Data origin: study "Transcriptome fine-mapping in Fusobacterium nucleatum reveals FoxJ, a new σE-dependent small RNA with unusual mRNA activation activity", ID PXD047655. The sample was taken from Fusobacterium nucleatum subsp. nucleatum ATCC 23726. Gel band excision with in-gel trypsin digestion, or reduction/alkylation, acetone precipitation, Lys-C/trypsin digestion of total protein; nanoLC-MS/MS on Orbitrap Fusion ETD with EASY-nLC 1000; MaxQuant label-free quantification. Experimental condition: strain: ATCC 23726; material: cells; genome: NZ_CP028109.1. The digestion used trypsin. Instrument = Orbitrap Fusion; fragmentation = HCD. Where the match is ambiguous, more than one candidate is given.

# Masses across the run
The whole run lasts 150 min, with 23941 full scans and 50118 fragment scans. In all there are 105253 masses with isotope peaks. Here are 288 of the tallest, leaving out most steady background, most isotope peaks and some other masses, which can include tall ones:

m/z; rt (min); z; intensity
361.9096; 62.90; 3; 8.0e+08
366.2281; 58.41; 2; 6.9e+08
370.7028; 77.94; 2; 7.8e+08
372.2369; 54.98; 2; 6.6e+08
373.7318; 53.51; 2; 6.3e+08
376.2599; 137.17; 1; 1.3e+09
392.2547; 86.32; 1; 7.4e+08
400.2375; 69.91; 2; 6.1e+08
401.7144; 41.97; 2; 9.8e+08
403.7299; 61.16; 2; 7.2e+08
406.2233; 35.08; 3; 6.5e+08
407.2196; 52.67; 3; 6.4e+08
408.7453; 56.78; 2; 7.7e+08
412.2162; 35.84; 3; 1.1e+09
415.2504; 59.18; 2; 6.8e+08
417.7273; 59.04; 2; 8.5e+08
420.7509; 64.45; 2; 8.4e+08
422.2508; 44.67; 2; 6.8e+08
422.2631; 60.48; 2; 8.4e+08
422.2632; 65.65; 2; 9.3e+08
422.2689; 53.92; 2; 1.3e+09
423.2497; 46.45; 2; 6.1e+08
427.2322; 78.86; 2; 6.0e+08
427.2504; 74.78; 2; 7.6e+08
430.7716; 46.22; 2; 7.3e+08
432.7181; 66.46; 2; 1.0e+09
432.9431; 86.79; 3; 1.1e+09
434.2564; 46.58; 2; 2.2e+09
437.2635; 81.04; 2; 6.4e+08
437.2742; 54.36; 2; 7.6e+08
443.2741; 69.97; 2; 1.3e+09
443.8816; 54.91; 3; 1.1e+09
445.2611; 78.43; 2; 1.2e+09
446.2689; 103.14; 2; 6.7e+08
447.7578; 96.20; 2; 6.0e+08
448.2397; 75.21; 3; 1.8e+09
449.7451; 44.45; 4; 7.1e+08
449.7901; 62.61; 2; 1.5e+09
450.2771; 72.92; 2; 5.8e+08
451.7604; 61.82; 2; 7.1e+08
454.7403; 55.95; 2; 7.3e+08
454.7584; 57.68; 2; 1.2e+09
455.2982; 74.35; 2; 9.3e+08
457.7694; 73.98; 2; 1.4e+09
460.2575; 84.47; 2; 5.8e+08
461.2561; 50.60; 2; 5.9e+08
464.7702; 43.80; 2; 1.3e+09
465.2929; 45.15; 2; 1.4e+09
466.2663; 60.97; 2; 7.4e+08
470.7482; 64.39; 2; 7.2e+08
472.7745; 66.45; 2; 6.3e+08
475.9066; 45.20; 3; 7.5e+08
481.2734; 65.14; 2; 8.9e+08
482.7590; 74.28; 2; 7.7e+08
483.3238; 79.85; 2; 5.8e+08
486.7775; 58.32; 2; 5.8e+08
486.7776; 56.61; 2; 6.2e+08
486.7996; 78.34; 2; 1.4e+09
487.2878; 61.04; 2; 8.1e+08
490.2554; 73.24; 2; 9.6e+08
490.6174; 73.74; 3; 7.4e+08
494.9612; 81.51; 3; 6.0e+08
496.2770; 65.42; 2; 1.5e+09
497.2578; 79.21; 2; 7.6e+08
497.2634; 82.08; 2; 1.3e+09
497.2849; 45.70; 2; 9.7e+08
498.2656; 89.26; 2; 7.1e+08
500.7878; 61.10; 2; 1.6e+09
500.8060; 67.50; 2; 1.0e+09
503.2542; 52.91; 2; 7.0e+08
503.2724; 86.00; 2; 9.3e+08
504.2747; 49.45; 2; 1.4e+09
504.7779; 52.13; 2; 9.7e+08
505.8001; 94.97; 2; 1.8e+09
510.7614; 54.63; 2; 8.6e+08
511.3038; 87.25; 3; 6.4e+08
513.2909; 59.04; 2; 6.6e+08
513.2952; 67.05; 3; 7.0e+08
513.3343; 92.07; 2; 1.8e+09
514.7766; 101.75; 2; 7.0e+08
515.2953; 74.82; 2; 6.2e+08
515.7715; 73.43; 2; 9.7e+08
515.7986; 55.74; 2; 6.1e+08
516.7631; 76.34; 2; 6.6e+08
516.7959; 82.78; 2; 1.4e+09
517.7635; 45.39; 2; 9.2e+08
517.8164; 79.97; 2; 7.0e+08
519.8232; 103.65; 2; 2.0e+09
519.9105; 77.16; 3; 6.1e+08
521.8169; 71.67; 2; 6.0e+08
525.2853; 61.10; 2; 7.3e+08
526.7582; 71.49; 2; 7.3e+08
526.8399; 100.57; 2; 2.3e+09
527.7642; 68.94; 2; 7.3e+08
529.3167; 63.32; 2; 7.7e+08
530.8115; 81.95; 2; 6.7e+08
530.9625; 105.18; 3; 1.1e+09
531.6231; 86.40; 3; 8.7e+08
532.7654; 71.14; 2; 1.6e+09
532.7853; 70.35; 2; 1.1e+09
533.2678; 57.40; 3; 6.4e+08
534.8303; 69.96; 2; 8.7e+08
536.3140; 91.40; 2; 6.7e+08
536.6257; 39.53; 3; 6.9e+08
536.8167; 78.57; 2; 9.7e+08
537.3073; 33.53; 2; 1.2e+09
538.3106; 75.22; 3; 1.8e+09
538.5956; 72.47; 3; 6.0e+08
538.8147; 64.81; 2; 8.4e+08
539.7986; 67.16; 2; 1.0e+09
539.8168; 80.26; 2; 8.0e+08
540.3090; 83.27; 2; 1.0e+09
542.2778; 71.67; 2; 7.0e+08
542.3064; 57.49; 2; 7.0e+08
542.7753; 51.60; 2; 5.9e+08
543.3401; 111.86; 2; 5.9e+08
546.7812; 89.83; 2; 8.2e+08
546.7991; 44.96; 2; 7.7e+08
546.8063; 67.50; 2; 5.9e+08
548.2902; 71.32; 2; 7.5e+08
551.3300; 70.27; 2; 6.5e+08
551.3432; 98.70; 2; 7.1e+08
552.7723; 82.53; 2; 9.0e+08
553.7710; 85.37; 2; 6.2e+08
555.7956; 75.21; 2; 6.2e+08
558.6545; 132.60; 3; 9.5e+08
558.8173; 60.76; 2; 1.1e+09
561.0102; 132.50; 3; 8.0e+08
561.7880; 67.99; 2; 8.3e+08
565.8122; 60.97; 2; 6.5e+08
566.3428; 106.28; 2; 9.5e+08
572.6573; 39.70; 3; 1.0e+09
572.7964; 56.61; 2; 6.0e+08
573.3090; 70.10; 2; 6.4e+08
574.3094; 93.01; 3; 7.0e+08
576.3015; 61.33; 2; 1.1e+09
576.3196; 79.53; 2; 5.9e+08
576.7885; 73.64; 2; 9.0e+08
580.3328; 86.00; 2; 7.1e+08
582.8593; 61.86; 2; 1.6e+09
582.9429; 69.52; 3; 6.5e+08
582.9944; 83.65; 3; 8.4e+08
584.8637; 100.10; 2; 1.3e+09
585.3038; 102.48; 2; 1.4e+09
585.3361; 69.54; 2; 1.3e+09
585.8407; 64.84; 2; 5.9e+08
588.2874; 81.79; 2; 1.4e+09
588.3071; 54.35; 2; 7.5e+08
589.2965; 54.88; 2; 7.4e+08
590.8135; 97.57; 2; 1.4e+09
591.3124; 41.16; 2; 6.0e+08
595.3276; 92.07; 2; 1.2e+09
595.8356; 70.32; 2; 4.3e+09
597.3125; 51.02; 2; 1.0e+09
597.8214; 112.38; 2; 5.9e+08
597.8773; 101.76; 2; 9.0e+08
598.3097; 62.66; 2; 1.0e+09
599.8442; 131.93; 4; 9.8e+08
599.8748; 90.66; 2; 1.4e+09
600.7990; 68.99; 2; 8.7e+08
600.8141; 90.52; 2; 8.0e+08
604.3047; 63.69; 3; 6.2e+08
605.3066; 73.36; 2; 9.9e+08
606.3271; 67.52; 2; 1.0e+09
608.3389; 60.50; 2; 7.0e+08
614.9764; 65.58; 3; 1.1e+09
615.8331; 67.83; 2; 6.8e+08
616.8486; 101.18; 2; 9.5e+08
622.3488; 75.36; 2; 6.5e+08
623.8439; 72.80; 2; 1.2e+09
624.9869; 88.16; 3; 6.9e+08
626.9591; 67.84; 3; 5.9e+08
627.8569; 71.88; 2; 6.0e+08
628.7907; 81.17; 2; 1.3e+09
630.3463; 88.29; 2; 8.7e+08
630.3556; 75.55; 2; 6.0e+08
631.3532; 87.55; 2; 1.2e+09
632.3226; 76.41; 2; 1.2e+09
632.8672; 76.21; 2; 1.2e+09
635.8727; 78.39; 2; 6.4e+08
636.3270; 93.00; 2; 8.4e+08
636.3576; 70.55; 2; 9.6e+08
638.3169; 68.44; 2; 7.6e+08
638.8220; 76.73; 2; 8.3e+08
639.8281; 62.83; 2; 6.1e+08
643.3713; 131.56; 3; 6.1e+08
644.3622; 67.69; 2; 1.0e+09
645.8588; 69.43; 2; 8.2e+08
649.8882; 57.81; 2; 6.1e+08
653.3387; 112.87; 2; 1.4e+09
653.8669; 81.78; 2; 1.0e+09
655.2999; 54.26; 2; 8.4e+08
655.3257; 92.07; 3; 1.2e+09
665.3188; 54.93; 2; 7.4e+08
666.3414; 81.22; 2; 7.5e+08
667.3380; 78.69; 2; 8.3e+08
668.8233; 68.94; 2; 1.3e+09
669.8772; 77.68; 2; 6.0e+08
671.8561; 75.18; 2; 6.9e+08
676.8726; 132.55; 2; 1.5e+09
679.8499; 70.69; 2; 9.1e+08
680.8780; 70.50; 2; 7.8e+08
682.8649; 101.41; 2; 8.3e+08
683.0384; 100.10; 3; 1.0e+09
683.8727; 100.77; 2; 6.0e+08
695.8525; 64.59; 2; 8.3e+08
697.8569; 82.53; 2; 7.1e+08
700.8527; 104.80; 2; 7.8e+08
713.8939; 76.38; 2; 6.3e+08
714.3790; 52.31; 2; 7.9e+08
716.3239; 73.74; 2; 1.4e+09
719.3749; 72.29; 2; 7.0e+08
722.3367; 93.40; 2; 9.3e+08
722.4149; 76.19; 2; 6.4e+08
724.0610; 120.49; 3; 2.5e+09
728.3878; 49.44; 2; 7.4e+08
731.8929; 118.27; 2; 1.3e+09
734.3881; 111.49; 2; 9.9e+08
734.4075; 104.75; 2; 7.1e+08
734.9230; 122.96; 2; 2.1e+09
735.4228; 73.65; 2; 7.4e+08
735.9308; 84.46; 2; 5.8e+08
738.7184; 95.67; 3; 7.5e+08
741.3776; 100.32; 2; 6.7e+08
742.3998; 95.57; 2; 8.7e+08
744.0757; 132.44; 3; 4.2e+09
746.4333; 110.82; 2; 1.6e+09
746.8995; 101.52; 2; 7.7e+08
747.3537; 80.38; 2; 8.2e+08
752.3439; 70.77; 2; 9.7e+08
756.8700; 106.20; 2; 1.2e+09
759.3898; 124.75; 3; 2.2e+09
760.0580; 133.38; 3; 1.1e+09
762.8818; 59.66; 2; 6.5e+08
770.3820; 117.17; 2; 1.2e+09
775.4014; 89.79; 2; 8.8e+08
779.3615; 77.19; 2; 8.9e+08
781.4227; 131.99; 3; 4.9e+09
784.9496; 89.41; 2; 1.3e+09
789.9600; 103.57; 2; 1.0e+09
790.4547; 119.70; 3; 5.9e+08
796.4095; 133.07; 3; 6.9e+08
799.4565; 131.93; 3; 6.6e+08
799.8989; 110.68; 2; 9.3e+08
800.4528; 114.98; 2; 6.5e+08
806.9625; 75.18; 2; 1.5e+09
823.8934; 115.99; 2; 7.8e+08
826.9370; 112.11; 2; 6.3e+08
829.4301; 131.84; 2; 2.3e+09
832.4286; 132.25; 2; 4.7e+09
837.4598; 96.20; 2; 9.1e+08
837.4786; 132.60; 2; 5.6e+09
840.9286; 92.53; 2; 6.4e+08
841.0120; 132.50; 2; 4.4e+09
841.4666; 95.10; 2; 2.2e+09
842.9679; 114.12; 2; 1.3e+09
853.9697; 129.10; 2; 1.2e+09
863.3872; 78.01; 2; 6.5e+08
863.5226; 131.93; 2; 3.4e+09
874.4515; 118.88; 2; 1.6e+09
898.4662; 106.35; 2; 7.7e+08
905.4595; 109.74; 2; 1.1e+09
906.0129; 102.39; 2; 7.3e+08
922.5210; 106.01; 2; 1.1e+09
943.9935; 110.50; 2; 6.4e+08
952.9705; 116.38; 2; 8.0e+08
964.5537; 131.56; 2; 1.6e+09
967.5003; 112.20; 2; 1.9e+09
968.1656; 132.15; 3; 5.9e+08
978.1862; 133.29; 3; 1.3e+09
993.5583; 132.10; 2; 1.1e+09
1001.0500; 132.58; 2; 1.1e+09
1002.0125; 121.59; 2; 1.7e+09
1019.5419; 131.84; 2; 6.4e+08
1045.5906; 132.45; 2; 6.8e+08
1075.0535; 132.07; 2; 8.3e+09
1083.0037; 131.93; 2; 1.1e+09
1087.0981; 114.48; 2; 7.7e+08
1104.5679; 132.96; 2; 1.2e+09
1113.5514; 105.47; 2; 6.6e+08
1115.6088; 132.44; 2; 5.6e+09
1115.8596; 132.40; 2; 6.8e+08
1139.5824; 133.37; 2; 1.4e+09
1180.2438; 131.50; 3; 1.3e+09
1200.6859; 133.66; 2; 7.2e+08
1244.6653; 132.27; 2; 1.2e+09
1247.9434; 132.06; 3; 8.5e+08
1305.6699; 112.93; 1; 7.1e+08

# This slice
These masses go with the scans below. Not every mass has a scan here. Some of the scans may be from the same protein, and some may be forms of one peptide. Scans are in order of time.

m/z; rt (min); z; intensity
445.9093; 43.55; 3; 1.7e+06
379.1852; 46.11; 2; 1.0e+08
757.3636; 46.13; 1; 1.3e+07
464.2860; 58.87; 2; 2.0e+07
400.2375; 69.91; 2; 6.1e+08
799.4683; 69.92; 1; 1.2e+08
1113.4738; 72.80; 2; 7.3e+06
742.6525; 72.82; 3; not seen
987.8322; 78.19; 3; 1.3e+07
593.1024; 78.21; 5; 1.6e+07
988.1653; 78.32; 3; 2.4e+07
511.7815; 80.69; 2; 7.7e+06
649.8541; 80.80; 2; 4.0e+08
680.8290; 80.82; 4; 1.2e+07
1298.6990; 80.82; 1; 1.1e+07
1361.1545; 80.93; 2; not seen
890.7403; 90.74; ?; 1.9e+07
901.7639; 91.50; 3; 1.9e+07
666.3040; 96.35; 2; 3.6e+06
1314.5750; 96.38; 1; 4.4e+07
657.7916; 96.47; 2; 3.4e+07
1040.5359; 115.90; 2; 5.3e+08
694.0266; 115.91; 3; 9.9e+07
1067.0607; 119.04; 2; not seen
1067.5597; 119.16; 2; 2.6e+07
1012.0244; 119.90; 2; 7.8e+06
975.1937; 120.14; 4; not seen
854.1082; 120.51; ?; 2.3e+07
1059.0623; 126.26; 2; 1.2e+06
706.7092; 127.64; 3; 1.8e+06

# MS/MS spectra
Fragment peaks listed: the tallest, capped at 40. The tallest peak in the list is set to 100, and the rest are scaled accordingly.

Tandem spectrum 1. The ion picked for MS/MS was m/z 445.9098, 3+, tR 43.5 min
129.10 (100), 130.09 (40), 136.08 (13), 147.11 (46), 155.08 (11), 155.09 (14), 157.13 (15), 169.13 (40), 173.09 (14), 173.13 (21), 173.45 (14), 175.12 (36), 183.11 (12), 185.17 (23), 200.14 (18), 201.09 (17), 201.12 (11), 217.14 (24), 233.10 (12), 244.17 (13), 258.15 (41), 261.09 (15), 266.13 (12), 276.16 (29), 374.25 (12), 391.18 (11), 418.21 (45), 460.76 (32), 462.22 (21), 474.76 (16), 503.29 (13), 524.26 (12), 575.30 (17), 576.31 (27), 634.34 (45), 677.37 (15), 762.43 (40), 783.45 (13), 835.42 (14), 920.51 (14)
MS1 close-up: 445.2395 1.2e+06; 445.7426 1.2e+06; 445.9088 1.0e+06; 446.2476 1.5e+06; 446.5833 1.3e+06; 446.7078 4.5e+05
Proposed sequence: IMETVKMEAKR (confident)
Protein: glutamate formimidoyltransferase (ftcD, D5RBK0)
Ions assigned: {"175.12": "y1+", "217.14": "a2+", "374.25": "y3+", "503.29": "y4+", "634.34": "y5+", "762.43": "y6+"}

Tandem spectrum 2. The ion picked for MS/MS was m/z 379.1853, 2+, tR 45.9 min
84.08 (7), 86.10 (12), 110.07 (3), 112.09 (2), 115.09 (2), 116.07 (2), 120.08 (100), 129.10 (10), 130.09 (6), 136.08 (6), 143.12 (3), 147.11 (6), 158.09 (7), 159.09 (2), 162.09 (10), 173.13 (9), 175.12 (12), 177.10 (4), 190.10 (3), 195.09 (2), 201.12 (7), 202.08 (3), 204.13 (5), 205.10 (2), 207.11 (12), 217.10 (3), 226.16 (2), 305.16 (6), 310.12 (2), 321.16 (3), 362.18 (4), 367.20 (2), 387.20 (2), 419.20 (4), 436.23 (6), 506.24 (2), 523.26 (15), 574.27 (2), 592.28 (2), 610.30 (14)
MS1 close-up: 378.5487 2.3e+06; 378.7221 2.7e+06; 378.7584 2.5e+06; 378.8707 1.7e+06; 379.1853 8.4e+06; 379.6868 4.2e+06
Proposed sequence: FSSGGFR (probable)
Protein: glutamate formimidoyltransferase (ftcD, D5RBK0)
Ions assigned: {"112.09": "R-NH3 immonium", "120.08": "F immonium", "158.09": "y1-NH3+", "175.12": "y1+", "177.10": "internal GF-CO", "202.08": "internal SGG", "205.10": "internal GF", "207.11": "a2+", "217.10": "b2-H2O+", "305.16": "y2-NH3+", "362.18": "y3-NH3+", "419.20": "y4-NH3+", "436.23": "y4+", "506.24": "y5-NH3+", "523.26": "y5+", "592.28": "y6-H2O+", "610.30": "y6+"}

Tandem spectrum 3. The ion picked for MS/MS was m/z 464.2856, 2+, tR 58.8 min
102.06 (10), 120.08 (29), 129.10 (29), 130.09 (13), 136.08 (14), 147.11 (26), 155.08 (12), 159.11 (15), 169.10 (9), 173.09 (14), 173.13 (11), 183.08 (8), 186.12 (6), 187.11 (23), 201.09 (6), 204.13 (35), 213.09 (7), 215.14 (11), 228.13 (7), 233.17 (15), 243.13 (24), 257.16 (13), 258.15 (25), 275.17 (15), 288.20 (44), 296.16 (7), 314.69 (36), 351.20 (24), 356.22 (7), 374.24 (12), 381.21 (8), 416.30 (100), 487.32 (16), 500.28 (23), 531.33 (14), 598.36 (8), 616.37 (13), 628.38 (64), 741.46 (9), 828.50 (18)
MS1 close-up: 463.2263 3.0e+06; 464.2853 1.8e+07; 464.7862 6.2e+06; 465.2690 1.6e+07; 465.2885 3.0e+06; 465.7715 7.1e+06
Proposed sequence: VSLPDIRK (confident)
Protein: glutamate formimidoyltransferase (ftcD, D5RBK0)
Ions assigned: {"129.10": "y1-H2O+", "130.09": "y1-NH3+", "147.11": "y1+", "159.11": "a2+", "169.10": "b2-H2O+", "187.11": "b2+", "213.09": "internal PD", "257.16": "y4-H2O++", "314.69": "y5++", "416.30": "y3+", "531.33": "y4+", "628.38": "y5+", "741.46": "y6+", "828.50": "y7+"}

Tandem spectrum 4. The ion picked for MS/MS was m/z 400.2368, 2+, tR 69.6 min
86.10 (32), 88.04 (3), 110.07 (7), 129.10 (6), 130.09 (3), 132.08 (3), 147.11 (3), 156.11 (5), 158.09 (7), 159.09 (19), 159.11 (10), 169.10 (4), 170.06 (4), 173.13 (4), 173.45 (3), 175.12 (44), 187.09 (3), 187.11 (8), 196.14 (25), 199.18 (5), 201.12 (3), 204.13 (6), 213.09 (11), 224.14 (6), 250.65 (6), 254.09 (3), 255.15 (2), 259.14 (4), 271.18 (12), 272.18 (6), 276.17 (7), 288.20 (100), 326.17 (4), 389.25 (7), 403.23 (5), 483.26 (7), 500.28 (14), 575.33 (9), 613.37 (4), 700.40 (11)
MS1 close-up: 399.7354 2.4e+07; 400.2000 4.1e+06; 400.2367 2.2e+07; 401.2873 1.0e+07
Against scan 3, the neutral mass is about 128.10 Da lighter. The peaks in common include scan 3's b2+. Moved by the same mass, divided by the ion's charge: scan 3's y3+ to 288.20 (y2+ here), y4+ to 403.23 (y3+ here), y5+ to 500.28 (y4+ here), y5++ to 250.65 (y4++ here), y6+ to 613.37 (y5+ here).
Proposed sequence: VSLPDIR (confident)
Protein: glutamate formimidoyltransferase (ftcD, D5RBK0)
Ions assigned: {"86.10": "L/I immonium", "88.04": "D immonium", "158.09": "y1-NH3+", "159.11": "a2+", "169.10": "b2-H2O+", "173.13": "internal SL-CO", "175.12": "y1+", "187.11": "b2+", "201.12": "internal SL", "213.09": "internal PD", "250.65": "y4++", "271.18": "y2-NH3+", "288.20": "y2+", "326.17": "internal LPD", "403.23": "y3+", "483.26": "y4-NH3+", "500.28": "y4+", "613.37": "y5+", "700.40": "y6+"}

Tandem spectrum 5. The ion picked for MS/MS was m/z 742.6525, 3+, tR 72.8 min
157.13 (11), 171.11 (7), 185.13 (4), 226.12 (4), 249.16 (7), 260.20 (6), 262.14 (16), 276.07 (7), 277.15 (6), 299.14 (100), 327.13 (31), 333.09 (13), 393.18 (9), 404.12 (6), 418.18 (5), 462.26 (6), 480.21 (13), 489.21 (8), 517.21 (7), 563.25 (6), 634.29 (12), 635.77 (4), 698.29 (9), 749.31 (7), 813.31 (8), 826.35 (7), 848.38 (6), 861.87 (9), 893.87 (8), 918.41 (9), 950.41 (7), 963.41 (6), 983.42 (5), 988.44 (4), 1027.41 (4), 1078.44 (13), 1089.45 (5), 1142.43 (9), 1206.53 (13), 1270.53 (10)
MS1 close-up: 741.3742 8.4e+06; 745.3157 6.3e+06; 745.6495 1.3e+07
Proposed sequence: YYLAC(+57.02)DGIKDDVDAM(+15.99)SMDK (confident)
Protein: glutamate formimidoyltransferase (ftcD, D5RBK0)
Ions assigned: {"157.13": "internal LA-CO", "171.11": "internal GI", "185.13": "internal LA", "249.16": "internal YL-CO", "262.14": "y2+", "276.07": "internal C(+57.02)D", "277.15": "internal YL", "299.14": "a2+", "327.13": "b2+", "333.09": "internal C(+57.02)DG", "393.18": "y3+", "404.12": "internal AC(+57.02)DG", "480.21": "y4+", "563.25": "y5-CH4SO+", "634.29": "y6-CH4SO+", "635.77": "y11++", "698.29": "y6+", "749.31": "y7-CH4SO+", "813.31": "y7+", "848.38": "y8-CH4SO+", "861.87": "y16-CH4SO++", "893.87": "y16++", "918.41": "y17-CH4SO++", "950.41": "y17++", "963.41": "y9-CH4SO+", "1027.41": "y9+", "1078.44": "y10-CH4SO+", "1142.43": "y10+", "1206.53": "y11-CH4SO+", "1270.53": "y11+"}

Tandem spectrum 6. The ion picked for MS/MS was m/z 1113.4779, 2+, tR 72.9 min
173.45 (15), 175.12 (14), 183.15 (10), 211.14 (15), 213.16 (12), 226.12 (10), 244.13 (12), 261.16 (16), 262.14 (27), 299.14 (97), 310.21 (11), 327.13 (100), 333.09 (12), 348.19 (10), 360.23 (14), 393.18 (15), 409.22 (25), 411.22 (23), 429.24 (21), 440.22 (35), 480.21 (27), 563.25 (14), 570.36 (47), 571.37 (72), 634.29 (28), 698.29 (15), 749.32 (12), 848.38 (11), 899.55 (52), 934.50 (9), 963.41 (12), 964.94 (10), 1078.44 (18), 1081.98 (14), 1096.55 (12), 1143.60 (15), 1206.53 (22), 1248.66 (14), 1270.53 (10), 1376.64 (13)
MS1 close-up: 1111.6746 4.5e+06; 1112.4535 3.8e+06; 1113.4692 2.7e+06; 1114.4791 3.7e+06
The same neutral mass as scan 5, at another charge and at about the same time. Shared peaks include that scan's b2+, y2+, y3+, y4+, y6+ and y11+.
Proposed sequence: YYLAC(+57.02)DGIKDDVDAM(+15.99)SMDK (probable)
Protein: glutamate formimidoyltransferase (ftcD, D5RBK0)
Ions assigned: {"244.13": "y2-H2O+", "262.14": "y2+", "299.14": "a2+", "327.13": "b2+", "333.09": "internal C(+57.02)DG", "348.19": "internal YLA", "393.18": "y3+", "440.22": "b3+", "480.21": "y4+", "563.25": "y5-CH4SO+", "634.29": "y6-CH4SO+", "698.29": "y6+", "749.32": "y7-CH4SO+", "848.38": "y8-CH4SO+", "963.41": "y9-CH4SO+", "1078.44": "y10-CH4SO+", "1206.53": "y11-CH4SO+", "1270.53": "y11+", "1376.64": "y13-CH4SO+"}

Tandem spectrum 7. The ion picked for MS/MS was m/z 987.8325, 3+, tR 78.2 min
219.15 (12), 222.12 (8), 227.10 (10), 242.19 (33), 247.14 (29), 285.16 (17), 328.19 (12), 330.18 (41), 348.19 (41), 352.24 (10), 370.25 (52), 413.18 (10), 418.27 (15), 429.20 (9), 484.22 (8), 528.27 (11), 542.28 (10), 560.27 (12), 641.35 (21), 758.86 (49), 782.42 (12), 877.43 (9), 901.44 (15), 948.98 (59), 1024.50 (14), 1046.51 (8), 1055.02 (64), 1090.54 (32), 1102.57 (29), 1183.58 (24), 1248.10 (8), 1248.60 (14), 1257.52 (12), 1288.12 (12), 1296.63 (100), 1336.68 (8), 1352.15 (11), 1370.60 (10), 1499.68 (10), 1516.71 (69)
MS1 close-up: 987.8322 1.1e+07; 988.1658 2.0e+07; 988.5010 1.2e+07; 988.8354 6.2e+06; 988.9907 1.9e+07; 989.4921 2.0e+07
Proposed sequence: LKQPEWAPDFGERAPHPTAGVTAIGC(+57.02)R (probable)
Protein: glutamate formimidoyltransferase (ftcD, D5RBK0)
Ions assigned: {"227.10": "internal PE", "242.19": "b2+", "352.24": "b3-H2O+", "370.25": "b3+", "413.18": "internal PEW", "484.22": "internal PEWA", "782.42": "b6+", "948.98": "y18++", "1046.51": "y20-NH3++", "1055.02": "y20++", "1090.54": "y21++", "1102.57": "y11+", "1183.58": "y22++", "1248.10": "y23++", "1248.60": "y23++ 13C", "1288.12": "y24-NH3++", "1296.63": "y24++", "1336.68": "y13+", "1352.15": "y25-NH3++"}

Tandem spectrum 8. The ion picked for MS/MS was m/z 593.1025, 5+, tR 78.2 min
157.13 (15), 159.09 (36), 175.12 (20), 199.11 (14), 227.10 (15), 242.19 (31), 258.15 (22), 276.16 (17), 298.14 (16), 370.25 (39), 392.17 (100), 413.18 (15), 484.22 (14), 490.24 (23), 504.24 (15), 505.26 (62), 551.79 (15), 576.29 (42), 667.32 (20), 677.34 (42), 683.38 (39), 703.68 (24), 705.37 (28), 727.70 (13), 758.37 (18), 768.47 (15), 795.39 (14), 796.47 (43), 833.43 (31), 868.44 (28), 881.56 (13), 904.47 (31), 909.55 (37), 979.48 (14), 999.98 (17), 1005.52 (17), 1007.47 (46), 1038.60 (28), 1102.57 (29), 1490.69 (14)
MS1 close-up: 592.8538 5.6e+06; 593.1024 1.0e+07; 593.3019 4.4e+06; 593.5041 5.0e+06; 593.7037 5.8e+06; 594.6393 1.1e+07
Same neutral mass as scan 7, in a different charge state and at about the same time. Recurring here: that scan's b2+, b3+ and y11+.
Proposed sequence: LKQPEWAPDFGERAPHPTAGVTAIGC(+57.02)R (probable)
Protein: glutamate formimidoyltransferase (ftcD, D5RBK0)
Ions assigned: {"159.09": "W immonium", "175.12": "y1+", "199.11": "internal PT", "227.10": "internal PE", "242.19": "b2+", "258.15": "internal GVT", "370.25": "b3+", "392.17": "y3+", "413.18": "internal PEW", "484.22": "internal PEWA", "490.24": "internal FGER", "505.26": "y4+", "551.79": "y11++", "576.29": "y5+", "677.34": "y6+", "703.68": "y20+++", "833.43": "y8+", "904.47": "y9+", "1005.52": "y10+", "1102.57": "y11+"}

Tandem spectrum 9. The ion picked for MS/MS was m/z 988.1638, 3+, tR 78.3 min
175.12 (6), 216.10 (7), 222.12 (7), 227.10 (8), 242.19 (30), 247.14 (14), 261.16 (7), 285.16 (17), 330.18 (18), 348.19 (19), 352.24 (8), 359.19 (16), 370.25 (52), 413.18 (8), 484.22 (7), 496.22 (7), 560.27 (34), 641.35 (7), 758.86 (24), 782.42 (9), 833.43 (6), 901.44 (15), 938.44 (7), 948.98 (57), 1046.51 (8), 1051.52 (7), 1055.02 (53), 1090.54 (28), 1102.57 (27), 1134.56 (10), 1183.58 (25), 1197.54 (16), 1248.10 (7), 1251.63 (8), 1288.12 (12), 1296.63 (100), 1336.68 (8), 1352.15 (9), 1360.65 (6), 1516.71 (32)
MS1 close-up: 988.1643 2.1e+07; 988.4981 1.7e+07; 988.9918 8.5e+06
Proposed sequence: LKQPEWAPDFGERAPHPTAGVTAIGC(+57.02)R selected as M+1 (probable)
Protein: glutamate formimidoyltransferase (ftcD, D5RBK0)
Ions assigned: {"175.12": "y1+", "227.10": "internal PE", "242.19": "b2+", "352.24": "b3-H2O+", "370.25": "b3+", "413.18": "internal PEW", "484.22": "internal PEWA", "782.42": "b6+", "833.43": "y8+", "948.98": "y18++", "1046.51": "y20-NH3++", "1055.02": "y20++", "1090.54": "y21++", "1102.57": "y11+", "1134.56": "b21-NH3++", "1183.58": "y22++", "1248.10": "y23++", "1288.12": "y24-NH3++", "1296.63": "y24++", "1336.68": "y13+", "1352.15": "y25-NH3++", "1360.65": "y25++"}

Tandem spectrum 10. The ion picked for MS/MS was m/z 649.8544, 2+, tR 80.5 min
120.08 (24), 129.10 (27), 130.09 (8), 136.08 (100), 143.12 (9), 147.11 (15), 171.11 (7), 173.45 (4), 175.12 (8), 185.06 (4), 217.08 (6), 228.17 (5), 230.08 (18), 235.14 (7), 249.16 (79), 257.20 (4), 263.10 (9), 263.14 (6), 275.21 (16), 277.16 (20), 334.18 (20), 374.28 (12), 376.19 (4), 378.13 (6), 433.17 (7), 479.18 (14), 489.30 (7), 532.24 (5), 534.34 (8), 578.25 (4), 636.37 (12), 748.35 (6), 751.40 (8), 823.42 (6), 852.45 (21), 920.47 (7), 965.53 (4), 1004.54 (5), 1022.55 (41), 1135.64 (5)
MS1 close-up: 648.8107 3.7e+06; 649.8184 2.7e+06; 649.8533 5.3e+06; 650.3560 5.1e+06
Proposed sequence: YLGLTDFDVKK (confident)
Protein: glutamate formimidoyltransferase (ftcD, D5RBK0)
Ions assigned: {"120.08": "F immonium", "129.10": "y1-H2O+", "130.09": "y1-NH3+", "136.08": "Y immonium", "143.12": "internal LG-CO", "147.11": "y1+", "171.11": "internal LG", "217.08": "internal TD", "228.17": "internal VK", "249.16": "a2+", "257.20": "y2-H2O+", "263.10": "internal DF", "275.21": "y2+", "277.16": "b2+", "334.18": "b3+", "374.28": "y3+", "378.13": "internal DFD", "479.18": "internal TDFD", "489.30": "y4+", "636.37": "y5+", "751.40": "y6+", "852.45": "y7+", "965.53": "y8+", "1004.54": "y9-H2O+", "1022.55": "y9+", "1135.64": "y10+"}

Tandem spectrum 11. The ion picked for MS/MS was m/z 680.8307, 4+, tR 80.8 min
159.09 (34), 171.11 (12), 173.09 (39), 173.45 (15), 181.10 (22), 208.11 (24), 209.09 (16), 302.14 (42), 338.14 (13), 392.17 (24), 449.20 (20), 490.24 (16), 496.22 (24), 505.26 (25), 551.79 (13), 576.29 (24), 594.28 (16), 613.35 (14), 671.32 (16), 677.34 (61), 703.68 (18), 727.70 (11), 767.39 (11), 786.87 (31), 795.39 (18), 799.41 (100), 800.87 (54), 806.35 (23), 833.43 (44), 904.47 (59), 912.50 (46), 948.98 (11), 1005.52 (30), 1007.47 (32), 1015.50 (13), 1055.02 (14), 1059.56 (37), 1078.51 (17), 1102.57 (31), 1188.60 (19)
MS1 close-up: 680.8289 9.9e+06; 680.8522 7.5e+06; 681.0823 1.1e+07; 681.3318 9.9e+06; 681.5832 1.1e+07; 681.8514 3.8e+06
Against scan 7, the neutral mass is about 241.18 Da lighter. The peaks in common include scan 7's y11+, y18++ and y20++.
Proposed sequence: QPEWAPDFGERAPHPTAGVTAIGC(+57.02)R (probable)
Protein: glutamate formimidoyltransferase (ftcD, D5RBK0)
Ions assigned: {"159.09": "W immonium", "171.11": "internal IG", "208.11": "b2-H2O+", "209.09": "b2-NH3+", "338.14": "b3-NH3+", "392.17": "y3+", "490.24": "internal FGER", "505.26": "y4+", "551.79": "y11++", "576.29": "y5+", "677.34": "y6+", "703.68": "y20+++", "800.87": "b14-H2O++", "806.35": "b7-H2O+", "833.43": "y8+", "904.47": "y9+", "948.98": "y18++", "1005.52": "y10+", "1055.02": "y20++", "1102.57": "y11+"}
Likely also present: TAEFIGEYFRK, charge 2, m/z 680.85; its peaks: b2+ 173.09, b3+ 302.14, b4+ 449.20, y4+ 613.35, y6+ 799.41, y7+ 912.50, y8+ 1059.56, y9+ 1188.60

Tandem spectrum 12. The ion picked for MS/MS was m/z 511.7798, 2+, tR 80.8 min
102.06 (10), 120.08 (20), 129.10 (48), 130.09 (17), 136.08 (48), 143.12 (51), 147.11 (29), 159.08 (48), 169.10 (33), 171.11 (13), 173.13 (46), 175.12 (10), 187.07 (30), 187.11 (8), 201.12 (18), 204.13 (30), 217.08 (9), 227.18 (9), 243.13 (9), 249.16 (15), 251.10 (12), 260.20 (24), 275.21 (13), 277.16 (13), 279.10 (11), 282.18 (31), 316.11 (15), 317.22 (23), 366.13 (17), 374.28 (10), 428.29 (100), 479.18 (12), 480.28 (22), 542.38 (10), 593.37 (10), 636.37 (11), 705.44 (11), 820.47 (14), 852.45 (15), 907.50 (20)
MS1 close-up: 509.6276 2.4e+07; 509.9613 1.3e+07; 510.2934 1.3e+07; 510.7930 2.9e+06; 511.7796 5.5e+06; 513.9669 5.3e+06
Against scan 10, the neutral mass is about 276.15 Da lighter. Recurring here: scan 10's y1+, y2+, y3+, y5+ and y7+.
Proposed sequence: GLTDFDVKK (probable)
Protein: glutamate formimidoyltransferase (ftcD, D5RBK0)
Ions assigned: {"120.08": "F immonium", "129.10": "y1-H2O+", "130.09": "y1-NH3+", "143.12": "a2+", "147.11": "y1+", "171.11": "b2+", "275.21": "y2+", "374.28": "y3+", "479.18": "internal TDFD", "636.37": "y5+", "852.45": "y7+"}

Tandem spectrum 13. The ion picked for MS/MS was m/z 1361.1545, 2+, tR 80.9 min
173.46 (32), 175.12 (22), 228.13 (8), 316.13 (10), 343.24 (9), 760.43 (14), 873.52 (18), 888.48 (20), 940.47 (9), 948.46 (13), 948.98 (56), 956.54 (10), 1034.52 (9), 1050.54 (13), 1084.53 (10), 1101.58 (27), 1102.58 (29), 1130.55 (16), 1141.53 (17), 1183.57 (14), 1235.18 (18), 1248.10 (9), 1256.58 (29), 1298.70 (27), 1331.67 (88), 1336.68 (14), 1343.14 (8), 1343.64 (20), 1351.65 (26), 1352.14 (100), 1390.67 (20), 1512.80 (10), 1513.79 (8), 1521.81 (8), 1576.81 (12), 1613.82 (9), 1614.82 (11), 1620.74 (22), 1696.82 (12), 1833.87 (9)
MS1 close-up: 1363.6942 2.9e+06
Proposed sequence: QPEWAPDFGERAPHPTAGVTAIGC(+57.02)R selected as M+1 (probable)
Protein: glutamate formimidoyltransferase (ftcD, D5RBK0)
Ions assigned: {"175.12": "y1+", "228.13": "internal AGV", "940.47": "y18-NH3++", "948.98": "y18++", "1102.58": "y11+", "1183.57": "y22++", "1248.10": "y23++", "1336.68": "y13+", "1351.65": "p-H2O++", "1352.14": "p-NH3++"}

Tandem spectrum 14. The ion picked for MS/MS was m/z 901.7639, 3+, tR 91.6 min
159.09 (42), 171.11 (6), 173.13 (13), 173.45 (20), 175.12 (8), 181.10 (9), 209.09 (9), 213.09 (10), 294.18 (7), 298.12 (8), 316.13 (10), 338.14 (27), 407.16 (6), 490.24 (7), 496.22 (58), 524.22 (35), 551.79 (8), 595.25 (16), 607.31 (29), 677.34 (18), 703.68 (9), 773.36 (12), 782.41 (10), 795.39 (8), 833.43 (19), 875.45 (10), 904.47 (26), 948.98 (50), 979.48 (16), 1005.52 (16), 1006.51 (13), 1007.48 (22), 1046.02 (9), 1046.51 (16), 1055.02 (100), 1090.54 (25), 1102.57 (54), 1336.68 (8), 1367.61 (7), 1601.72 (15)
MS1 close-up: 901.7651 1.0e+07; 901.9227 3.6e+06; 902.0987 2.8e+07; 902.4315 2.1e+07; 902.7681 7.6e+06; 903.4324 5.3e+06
Relative to scan 11, this peptide measures about 17.02 Da lighter. The peaks in common include that scan's y6+, y8+, y9+, y10+, y11+, y11++, y18++ and y20++.
Proposed sequence: (-17.03)-QPEWAPDFGERAPHPTAGVTAIGC(+57.02)R (confident)
Protein: glutamate formimidoyltransferase (ftcD, D5RBK0)
Ions assigned: {"159.09": "W immonium", "171.11": "internal IG", "175.12": "y1+", "181.10": "a2+", "209.09": "b2+", "213.09": "internal PD", "298.12": "internal EW-H2O", "316.13": "internal EW", "338.14": "b3+", "490.24": "internal FGER", "496.22": "a4+", "524.22": "b4+", "551.79": "y11++", "595.25": "b5+", "677.34": "y6+", "782.41": "y15++", "833.43": "y8+", "875.45": "y17++", "904.47": "y9+", "948.98": "y18++", "1005.52": "y10+", "1046.02": "y20-H2O++", "1046.51": "y20-NH3++", "1055.02": "y20++", "1090.54": "y21++", "1102.57": "y11+", "1336.68": "y13+", "1367.61": "b12+", "1601.72": "b14+"}

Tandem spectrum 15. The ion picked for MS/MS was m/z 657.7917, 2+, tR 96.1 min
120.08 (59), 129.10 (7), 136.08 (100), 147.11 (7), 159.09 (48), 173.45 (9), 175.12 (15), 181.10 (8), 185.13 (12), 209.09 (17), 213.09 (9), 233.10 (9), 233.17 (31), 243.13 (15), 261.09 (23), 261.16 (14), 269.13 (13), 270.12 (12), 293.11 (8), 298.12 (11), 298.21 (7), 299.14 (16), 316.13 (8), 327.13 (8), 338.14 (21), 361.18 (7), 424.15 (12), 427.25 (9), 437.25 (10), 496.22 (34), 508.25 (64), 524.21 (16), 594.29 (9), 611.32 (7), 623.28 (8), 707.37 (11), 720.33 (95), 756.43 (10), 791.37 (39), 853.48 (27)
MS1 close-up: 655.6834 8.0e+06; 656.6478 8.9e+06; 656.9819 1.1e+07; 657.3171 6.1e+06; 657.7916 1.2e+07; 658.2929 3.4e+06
Against scan 14, the neutral mass is about 1388.70 Da lighter. Shared peaks include that scan's b2+, b3+, b4+ and y1+.
Proposed sequence: (-17.03)-QPEWAPDFGER (confident)
Protein: glutamate formimidoyltransferase (ftcD, D5RBK0)
Ions assigned: {"120.08": "F immonium", "159.09": "W immonium", "175.12": "y1+", "181.10": "a2+", "209.09": "b2+", "213.09": "internal PD", "298.12": "internal EW-H2O", "316.13": "internal EW", "338.14": "b3+", "361.18": "y3+", "496.22": "a4+", "508.25": "y4+", "524.21": "b4+", "623.28": "y5+", "720.33": "y6+", "791.37": "y7+"}

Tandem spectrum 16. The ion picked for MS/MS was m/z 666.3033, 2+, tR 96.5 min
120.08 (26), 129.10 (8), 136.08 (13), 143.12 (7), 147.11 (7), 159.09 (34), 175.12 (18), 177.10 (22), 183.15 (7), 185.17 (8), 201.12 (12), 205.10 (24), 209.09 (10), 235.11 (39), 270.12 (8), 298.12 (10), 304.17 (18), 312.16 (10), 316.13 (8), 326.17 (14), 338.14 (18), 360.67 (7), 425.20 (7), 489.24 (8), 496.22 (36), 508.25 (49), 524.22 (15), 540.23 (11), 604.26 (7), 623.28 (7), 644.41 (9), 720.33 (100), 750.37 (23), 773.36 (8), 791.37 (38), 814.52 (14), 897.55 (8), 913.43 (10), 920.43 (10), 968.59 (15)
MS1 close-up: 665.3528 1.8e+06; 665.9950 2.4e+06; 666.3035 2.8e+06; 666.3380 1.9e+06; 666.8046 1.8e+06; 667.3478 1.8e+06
Against scan 15, the neutral mass is about 17.02 Da heavier. Shared peaks include scan 15's y1+, y4+, y5+, y6+ and y7+.
Proposed sequence: QPEWAPDFGER (confident)
Protein: glutamate formimidoyltransferase (ftcD, D5RBK0)
Ions assigned: {"120.08": "F immonium", "159.09": "W immonium", "175.12": "y1+", "209.09": "b2-NH3+", "298.12": "internal EW-H2O", "304.17": "y2+", "316.13": "internal EW", "338.14": "b3-NH3+", "360.67": "y6++", "508.25": "y4+", "524.22": "b4-NH3+", "623.28": "y5+", "720.33": "y6+", "773.36": "y7-H2O+", "791.37": "y7+"}
Likely also present: GFVIYPIDYDK, charge 2, m/z 665.34; its peaks: y1+ 147.11, b2+ 205.10, y3+ 425.20, y4+ 540.23, y6+ 750.37, y7+ 913.43

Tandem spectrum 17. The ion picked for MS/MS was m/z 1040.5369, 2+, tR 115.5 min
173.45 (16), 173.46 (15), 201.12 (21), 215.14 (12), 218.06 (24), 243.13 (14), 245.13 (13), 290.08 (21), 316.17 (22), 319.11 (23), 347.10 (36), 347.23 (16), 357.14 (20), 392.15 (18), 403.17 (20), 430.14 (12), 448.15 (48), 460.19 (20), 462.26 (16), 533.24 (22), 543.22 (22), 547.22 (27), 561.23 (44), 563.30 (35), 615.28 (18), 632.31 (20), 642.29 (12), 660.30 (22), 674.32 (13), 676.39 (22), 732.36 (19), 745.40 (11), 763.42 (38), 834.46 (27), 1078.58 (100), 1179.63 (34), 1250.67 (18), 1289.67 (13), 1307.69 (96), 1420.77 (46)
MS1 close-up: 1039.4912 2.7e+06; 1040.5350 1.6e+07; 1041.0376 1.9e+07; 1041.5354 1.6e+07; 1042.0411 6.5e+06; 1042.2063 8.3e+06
Proposed sequence: VTGC(+57.02)EIIGATPFASLTDSLK (confident)
Protein: glutamate formimidoyltransferase (ftcD, D5RBK0)
Ions assigned: {"201.12": "b2+", "215.14": "internal LT", "218.06": "internal GC(+57.02)", "243.13": "internal EI", "245.13": "internal PF", "290.08": "internal C(+57.02)E", "316.17": "internal PFA", "319.11": "internal TGC(+57.02)", "347.10": "internal GC(+57.02)E", "347.23": "y3+", "403.17": "internal C(+57.02)EI", "448.15": "internal TGC(+57.02)E", "460.19": "internal GC(+57.02)EI", "462.26": "y4+", "547.22": "b5+", "563.30": "y5+", "632.31": "a6+", "642.29": "b6-H2O+", "660.30": "b6+", "676.39": "y6+", "763.42": "y7+", "834.46": "y8+", "1078.58": "y10+", "1179.63": "y11+", "1250.67": "y12+", "1289.67": "y13-H2O+", "1307.69": "y13+", "1420.77": "y14+"}

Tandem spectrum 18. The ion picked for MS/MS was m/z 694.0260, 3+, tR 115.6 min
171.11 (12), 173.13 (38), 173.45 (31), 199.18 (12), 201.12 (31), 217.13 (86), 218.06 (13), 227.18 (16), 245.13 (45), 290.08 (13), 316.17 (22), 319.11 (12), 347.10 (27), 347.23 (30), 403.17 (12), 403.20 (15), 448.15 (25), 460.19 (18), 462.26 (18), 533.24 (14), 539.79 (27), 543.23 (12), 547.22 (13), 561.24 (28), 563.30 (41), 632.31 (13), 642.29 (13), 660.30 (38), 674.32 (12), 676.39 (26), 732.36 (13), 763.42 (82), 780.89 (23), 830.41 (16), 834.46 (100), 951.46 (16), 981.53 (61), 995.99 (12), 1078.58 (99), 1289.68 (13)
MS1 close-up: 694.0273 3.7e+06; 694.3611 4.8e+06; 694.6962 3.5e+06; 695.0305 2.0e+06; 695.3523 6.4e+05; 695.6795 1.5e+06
The same neutral mass as scan 17, at another charge and at about the same time. Shared peaks include that scan's b6+, y3+, y4+, y5+, y6+, y7+, y8+ and y10+.
Proposed sequence: VTGC(+57.02)EIIGATPFASLTDSLK (confident)
Protein: glutamate formimidoyltransferase (ftcD, D5RBK0)
Ions assigned: {"171.11": "internal IG", "173.13": "a2+", "199.18": "internal II-CO", "201.12": "b2+", "217.13": "internal PF-CO", "218.06": "internal GC(+57.02)", "227.18": "internal II", "245.13": "internal PF", "290.08": "internal C(+57.02)E", "316.17": "internal PFA", "319.11": "internal TGC(+57.02)", "347.10": "internal GC(+57.02)E", "347.23": "y3+", "403.17": "internal C(+57.02)EI", "403.20": "internal PFAS", "448.15": "internal TGC(+57.02)E", "460.19": "internal GC(+57.02)EI", "462.26": "y4+", "539.79": "y10++", "547.22": "b5+", "563.30": "y5+", "632.31": "a6+", "642.29": "b6-H2O+", "660.30": "b6+", "676.39": "y6+", "763.42": "y7+", "830.41": "b8+", "834.46": "y8+", "981.53": "y9+", "1078.58": "y10+", "1289.68": "y13-H2O+"}

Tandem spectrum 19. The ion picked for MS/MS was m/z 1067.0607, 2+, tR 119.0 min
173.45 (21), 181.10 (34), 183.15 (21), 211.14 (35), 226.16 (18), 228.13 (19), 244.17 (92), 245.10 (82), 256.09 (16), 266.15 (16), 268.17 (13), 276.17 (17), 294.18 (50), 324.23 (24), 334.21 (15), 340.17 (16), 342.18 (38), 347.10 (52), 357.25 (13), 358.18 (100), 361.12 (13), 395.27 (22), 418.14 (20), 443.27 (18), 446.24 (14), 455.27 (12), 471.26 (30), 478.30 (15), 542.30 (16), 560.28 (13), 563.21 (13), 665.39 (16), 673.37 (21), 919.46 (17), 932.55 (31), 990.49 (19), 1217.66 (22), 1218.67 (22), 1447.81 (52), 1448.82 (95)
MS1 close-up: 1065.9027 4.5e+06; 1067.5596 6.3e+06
Proposed sequence: M(+15.99)PLIAFNINLATTNMDIPK (probable)
Protein: glutamate formimidoyltransferase (ftcD, D5RBK0)
Ions assigned: {"181.10": "b2-CH4SO+", "226.16": "y2-H2O+", "244.17": "y2+", "245.10": "b2+", "294.18": "b3-CH4SO+", "324.23": "internal PLI", "340.17": "b3-H2O+", "357.25": "y3+", "358.18": "b3+", "361.12": "internal NMD", "395.27": "internal PLIA", "443.27": "a4+", "446.24": "internal IAFN", "455.27": "internal NINL", "471.26": "b4+", "478.30": "b5-CH4SO+", "542.30": "b5+", "919.46": "y8+", "990.49": "y9+"}

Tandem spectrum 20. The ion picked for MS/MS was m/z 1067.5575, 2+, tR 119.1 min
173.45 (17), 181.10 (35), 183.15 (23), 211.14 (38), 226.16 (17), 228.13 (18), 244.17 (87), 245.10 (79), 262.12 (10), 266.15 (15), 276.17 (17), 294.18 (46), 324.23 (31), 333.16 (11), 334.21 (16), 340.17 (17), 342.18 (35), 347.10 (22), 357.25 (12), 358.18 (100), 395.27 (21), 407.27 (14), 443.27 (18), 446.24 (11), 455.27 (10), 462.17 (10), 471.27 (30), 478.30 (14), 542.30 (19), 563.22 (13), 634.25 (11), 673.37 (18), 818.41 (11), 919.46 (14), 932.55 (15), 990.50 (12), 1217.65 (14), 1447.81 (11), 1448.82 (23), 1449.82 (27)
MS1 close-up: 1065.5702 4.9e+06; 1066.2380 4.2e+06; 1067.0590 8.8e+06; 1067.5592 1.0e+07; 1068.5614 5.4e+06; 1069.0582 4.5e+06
Proposed sequence: M(+15.99)PLIAFNINLATTNMDIPK selected as M+1 (probable)
Protein: glutamate formimidoyltransferase (ftcD, D5RBK0)
Ions assigned: {"181.10": "b2-CH4SO+", "226.16": "y2-H2O+", "244.17": "y2+", "245.10": "b2+", "294.18": "b3-CH4SO+", "324.23": "internal PLI", "333.16": "internal AFN", "340.17": "b3-H2O+", "357.25": "y3+", "358.18": "b3+", "395.27": "internal PLIA", "407.27": "b4-CH4SO+", "443.27": "a4+", "446.24": "internal IAFN", "455.27": "internal NINL", "462.17": "internal TNMD", "471.27": "b4+", "478.30": "b5-CH4SO+", "542.30": "b5+", "818.41": "y7+", "919.46": "y8+", "990.50": "y9+"}

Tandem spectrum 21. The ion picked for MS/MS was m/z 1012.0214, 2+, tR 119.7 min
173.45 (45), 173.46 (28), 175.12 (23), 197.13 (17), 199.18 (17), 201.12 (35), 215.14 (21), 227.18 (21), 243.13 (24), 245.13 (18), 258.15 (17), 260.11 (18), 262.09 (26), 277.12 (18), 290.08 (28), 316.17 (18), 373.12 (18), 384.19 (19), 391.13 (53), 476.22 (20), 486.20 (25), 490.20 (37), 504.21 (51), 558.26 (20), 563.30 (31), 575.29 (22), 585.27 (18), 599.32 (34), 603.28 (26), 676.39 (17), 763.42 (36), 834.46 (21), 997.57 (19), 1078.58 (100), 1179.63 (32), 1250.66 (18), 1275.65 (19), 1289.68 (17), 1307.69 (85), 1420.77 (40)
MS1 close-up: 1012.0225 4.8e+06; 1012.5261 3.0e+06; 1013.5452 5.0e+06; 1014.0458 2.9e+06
Compared with scan 18, the neutral mass is about 57.03 Da lighter. The peaks in common include that scan's b2+, y5+, y6+, y7+, y8+ and y10+. Shifted by that mass: that scan's b5+ to 490.20, b6+ to 603.28.
Proposed sequence: VTGCEIIGATPFASLTDSLK (confident)
Protein: glutamate formimidoyltransferase (ftcD, D5RBK0)
Ions assigned: {"197.13": "internal LT-H2O", "199.18": "internal II-CO", "201.12": "b2+", "215.14": "internal LT", "227.18": "internal II", "243.13": "internal EI", "245.13": "internal PF", "258.15": "b3+", "262.09": "internal TGC", "290.08": "internal GCE", "316.17": "internal PFA", "391.13": "internal TGCE", "490.20": "b5+", "563.30": "y5+", "575.29": "a6+", "585.27": "b6-H2O+", "603.28": "b6+", "676.39": "y6+", "763.42": "y7+", "834.46": "y8+", "1078.58": "y10+", "1179.63": "y11+", "1250.66": "y12+", "1289.68": "y13-H2O+", "1307.69": "y13+", "1420.77": "y14+"}

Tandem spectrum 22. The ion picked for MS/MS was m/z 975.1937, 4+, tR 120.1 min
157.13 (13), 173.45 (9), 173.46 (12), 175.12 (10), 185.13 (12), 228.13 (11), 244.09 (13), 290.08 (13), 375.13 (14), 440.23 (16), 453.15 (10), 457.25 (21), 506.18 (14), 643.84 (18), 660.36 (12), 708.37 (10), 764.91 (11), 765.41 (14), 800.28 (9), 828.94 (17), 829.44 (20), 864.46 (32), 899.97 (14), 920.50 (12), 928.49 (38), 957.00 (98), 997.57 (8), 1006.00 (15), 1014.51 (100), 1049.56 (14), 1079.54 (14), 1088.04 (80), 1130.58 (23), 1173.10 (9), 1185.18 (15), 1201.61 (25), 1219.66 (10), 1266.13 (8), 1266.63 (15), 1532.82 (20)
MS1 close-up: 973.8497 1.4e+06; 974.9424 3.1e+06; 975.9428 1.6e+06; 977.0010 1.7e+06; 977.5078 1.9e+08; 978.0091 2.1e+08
Proposed sequence: no reliable match

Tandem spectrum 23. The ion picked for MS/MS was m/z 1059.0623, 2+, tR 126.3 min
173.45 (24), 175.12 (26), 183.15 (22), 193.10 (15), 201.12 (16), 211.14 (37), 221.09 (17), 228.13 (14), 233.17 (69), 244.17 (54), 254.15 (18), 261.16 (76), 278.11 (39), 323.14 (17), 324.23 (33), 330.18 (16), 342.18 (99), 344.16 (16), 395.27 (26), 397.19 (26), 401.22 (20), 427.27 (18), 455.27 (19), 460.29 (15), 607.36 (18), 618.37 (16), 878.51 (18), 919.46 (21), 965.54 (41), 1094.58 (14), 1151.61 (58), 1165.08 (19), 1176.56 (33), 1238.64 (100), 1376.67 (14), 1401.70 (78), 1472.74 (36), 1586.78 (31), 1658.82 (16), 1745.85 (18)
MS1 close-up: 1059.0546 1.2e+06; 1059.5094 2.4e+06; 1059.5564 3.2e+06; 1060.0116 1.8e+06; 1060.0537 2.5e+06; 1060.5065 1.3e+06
Against scan 19, this peptide measures about 16.00 Da lighter. The peaks in common include scan 19's y2+ and y8+. Shifted by that mass: scan 19's b3+ to 342.18, b4+ to 455.27.
Proposed sequence: MPLIAFNINLATTNMDIPK (possible)
Protein: glutamate formimidoyltransferase (ftcD, D5RBK0), if the peptide is right
Ions assigned: {"244.17": "y2+", "342.18": "b3+", "427.27": "a4+", "455.27": "b4+", "919.46": "y8+"}
Likely also present: LFISANAYSGESGTIFSVVR, charge 2, m/z 1059.55; its peaks: y1+ 175.12, b2+ 261.16, y4+ 460.29, y5+ 607.36, y8+ 878.51, y9+ 965.54, y10+ 1094.58, y11+ 1151.61, y12+ 1238.64, y13+ 1401.70, y14+ 1472.74, y15+ 1586.78, b17+ 1745.85

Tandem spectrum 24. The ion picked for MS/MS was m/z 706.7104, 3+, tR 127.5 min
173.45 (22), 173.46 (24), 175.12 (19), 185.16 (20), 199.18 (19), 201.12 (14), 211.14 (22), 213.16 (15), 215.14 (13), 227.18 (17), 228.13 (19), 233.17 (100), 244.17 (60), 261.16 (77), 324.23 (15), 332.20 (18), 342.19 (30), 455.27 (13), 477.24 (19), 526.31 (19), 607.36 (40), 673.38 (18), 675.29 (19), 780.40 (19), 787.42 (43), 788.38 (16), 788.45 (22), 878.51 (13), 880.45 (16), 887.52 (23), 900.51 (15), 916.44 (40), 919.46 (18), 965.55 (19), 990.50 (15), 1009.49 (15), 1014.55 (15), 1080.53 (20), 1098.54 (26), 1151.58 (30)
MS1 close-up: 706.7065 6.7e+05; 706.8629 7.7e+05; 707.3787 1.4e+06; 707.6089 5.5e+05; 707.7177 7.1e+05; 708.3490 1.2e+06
Proposed sequence: MPLIAFNINLATTNMDIPK selected as M+1 (probable)
Protein: glutamate formimidoyltransferase (ftcD, D5RBK0)
Ions assigned: {"244.17": "y2+", "324.23": "internal PLI", "332.20": "internal IAF", "342.19": "b3+", "455.27": "b4+", "526.31": "b5+", "673.38": "b6+", "787.42": "b7+", "900.51": "b8+", "919.46": "y8+", "990.50": "y9+", "1014.55": "b9+"}

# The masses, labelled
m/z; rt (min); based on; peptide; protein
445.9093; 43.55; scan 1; IMETVKMEAKR; ftcD
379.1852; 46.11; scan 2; FSSGGFR; ftcD
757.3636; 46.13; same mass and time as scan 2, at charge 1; FSSGGFR; ftcD
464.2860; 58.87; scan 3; VSLPDIRK; ftcD
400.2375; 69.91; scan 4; VSLPDIR; ftcD
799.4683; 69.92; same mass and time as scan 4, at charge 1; VSLPDIR; ftcD
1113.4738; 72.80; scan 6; YYLAC(+57.02)DGIKDDVDAM(+15.99)SMDK; ftcD
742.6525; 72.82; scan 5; YYLAC(+57.02)DGIKDDVDAM(+15.99)SMDK; ftcD
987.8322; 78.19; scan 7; LKQPEWAPDFGERAPHPTAGVTAIGC(+57.02)R; ftcD
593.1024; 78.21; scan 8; LKQPEWAPDFGERAPHPTAGVTAIGC(+57.02)R; ftcD
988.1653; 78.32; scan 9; LKQPEWAPDFGERAPHPTAGVTAIGC(+57.02)R selected as M+1; ftcD
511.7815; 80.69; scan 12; GLTDFDVKK; ftcD
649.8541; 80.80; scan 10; YLGLTDFDVKK; ftcD
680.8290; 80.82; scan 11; QPEWAPDFGERAPHPTAGVTAIGC(+57.02)R; ftcD
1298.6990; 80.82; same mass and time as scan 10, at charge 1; YLGLTDFDVKK; ftcD
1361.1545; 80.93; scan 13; QPEWAPDFGERAPHPTAGVTAIGC(+57.02)R selected as M+1; ftcD
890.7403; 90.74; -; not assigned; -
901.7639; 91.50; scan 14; (-17.03)-QPEWAPDFGERAPHPTAGVTAIGC(+57.02)R; ftcD
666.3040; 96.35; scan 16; QPEWAPDFGER; ftcD
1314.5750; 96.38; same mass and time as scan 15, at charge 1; (-17.03)-QPEWAPDFGER; ftcD
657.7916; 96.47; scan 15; (-17.03)-QPEWAPDFGER; ftcD
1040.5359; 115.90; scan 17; VTGC(+57.02)EIIGATPFASLTDSLK; ftcD
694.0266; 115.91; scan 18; VTGC(+57.02)EIIGATPFASLTDSLK; ftcD
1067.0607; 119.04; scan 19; M(+15.99)PLIAFNINLATTNMDIPK; ftcD
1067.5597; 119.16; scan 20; M(+15.99)PLIAFNINLATTNMDIPK selected as M+1; ftcD
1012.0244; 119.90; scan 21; VTGCEIIGATPFASLTDSLK; ftcD
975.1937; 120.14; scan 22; not assigned; -
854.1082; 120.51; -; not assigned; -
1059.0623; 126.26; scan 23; MPLIAFNINLATTNMDIPK (uncertain); ftcD, if the peptide is right
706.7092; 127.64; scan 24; MPLIAFNINLATTNMDIPK selected as M+1; ftcD

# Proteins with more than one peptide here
- Scans 1, 2, 3, 4, 5, 6, 7, 8, 9, 10, 11, 12, 13, 14, 15, 16, 17, 18, 19, 20, 21 and 24: 12 peptides of glutamate formimidoyltransferase (ftcD, D5RBK0). These scans cover residues 136-143, 153-198, 206-212, 244-254, 259-297 and 305-315 of its 321 residues. Scan 23 may belong here too.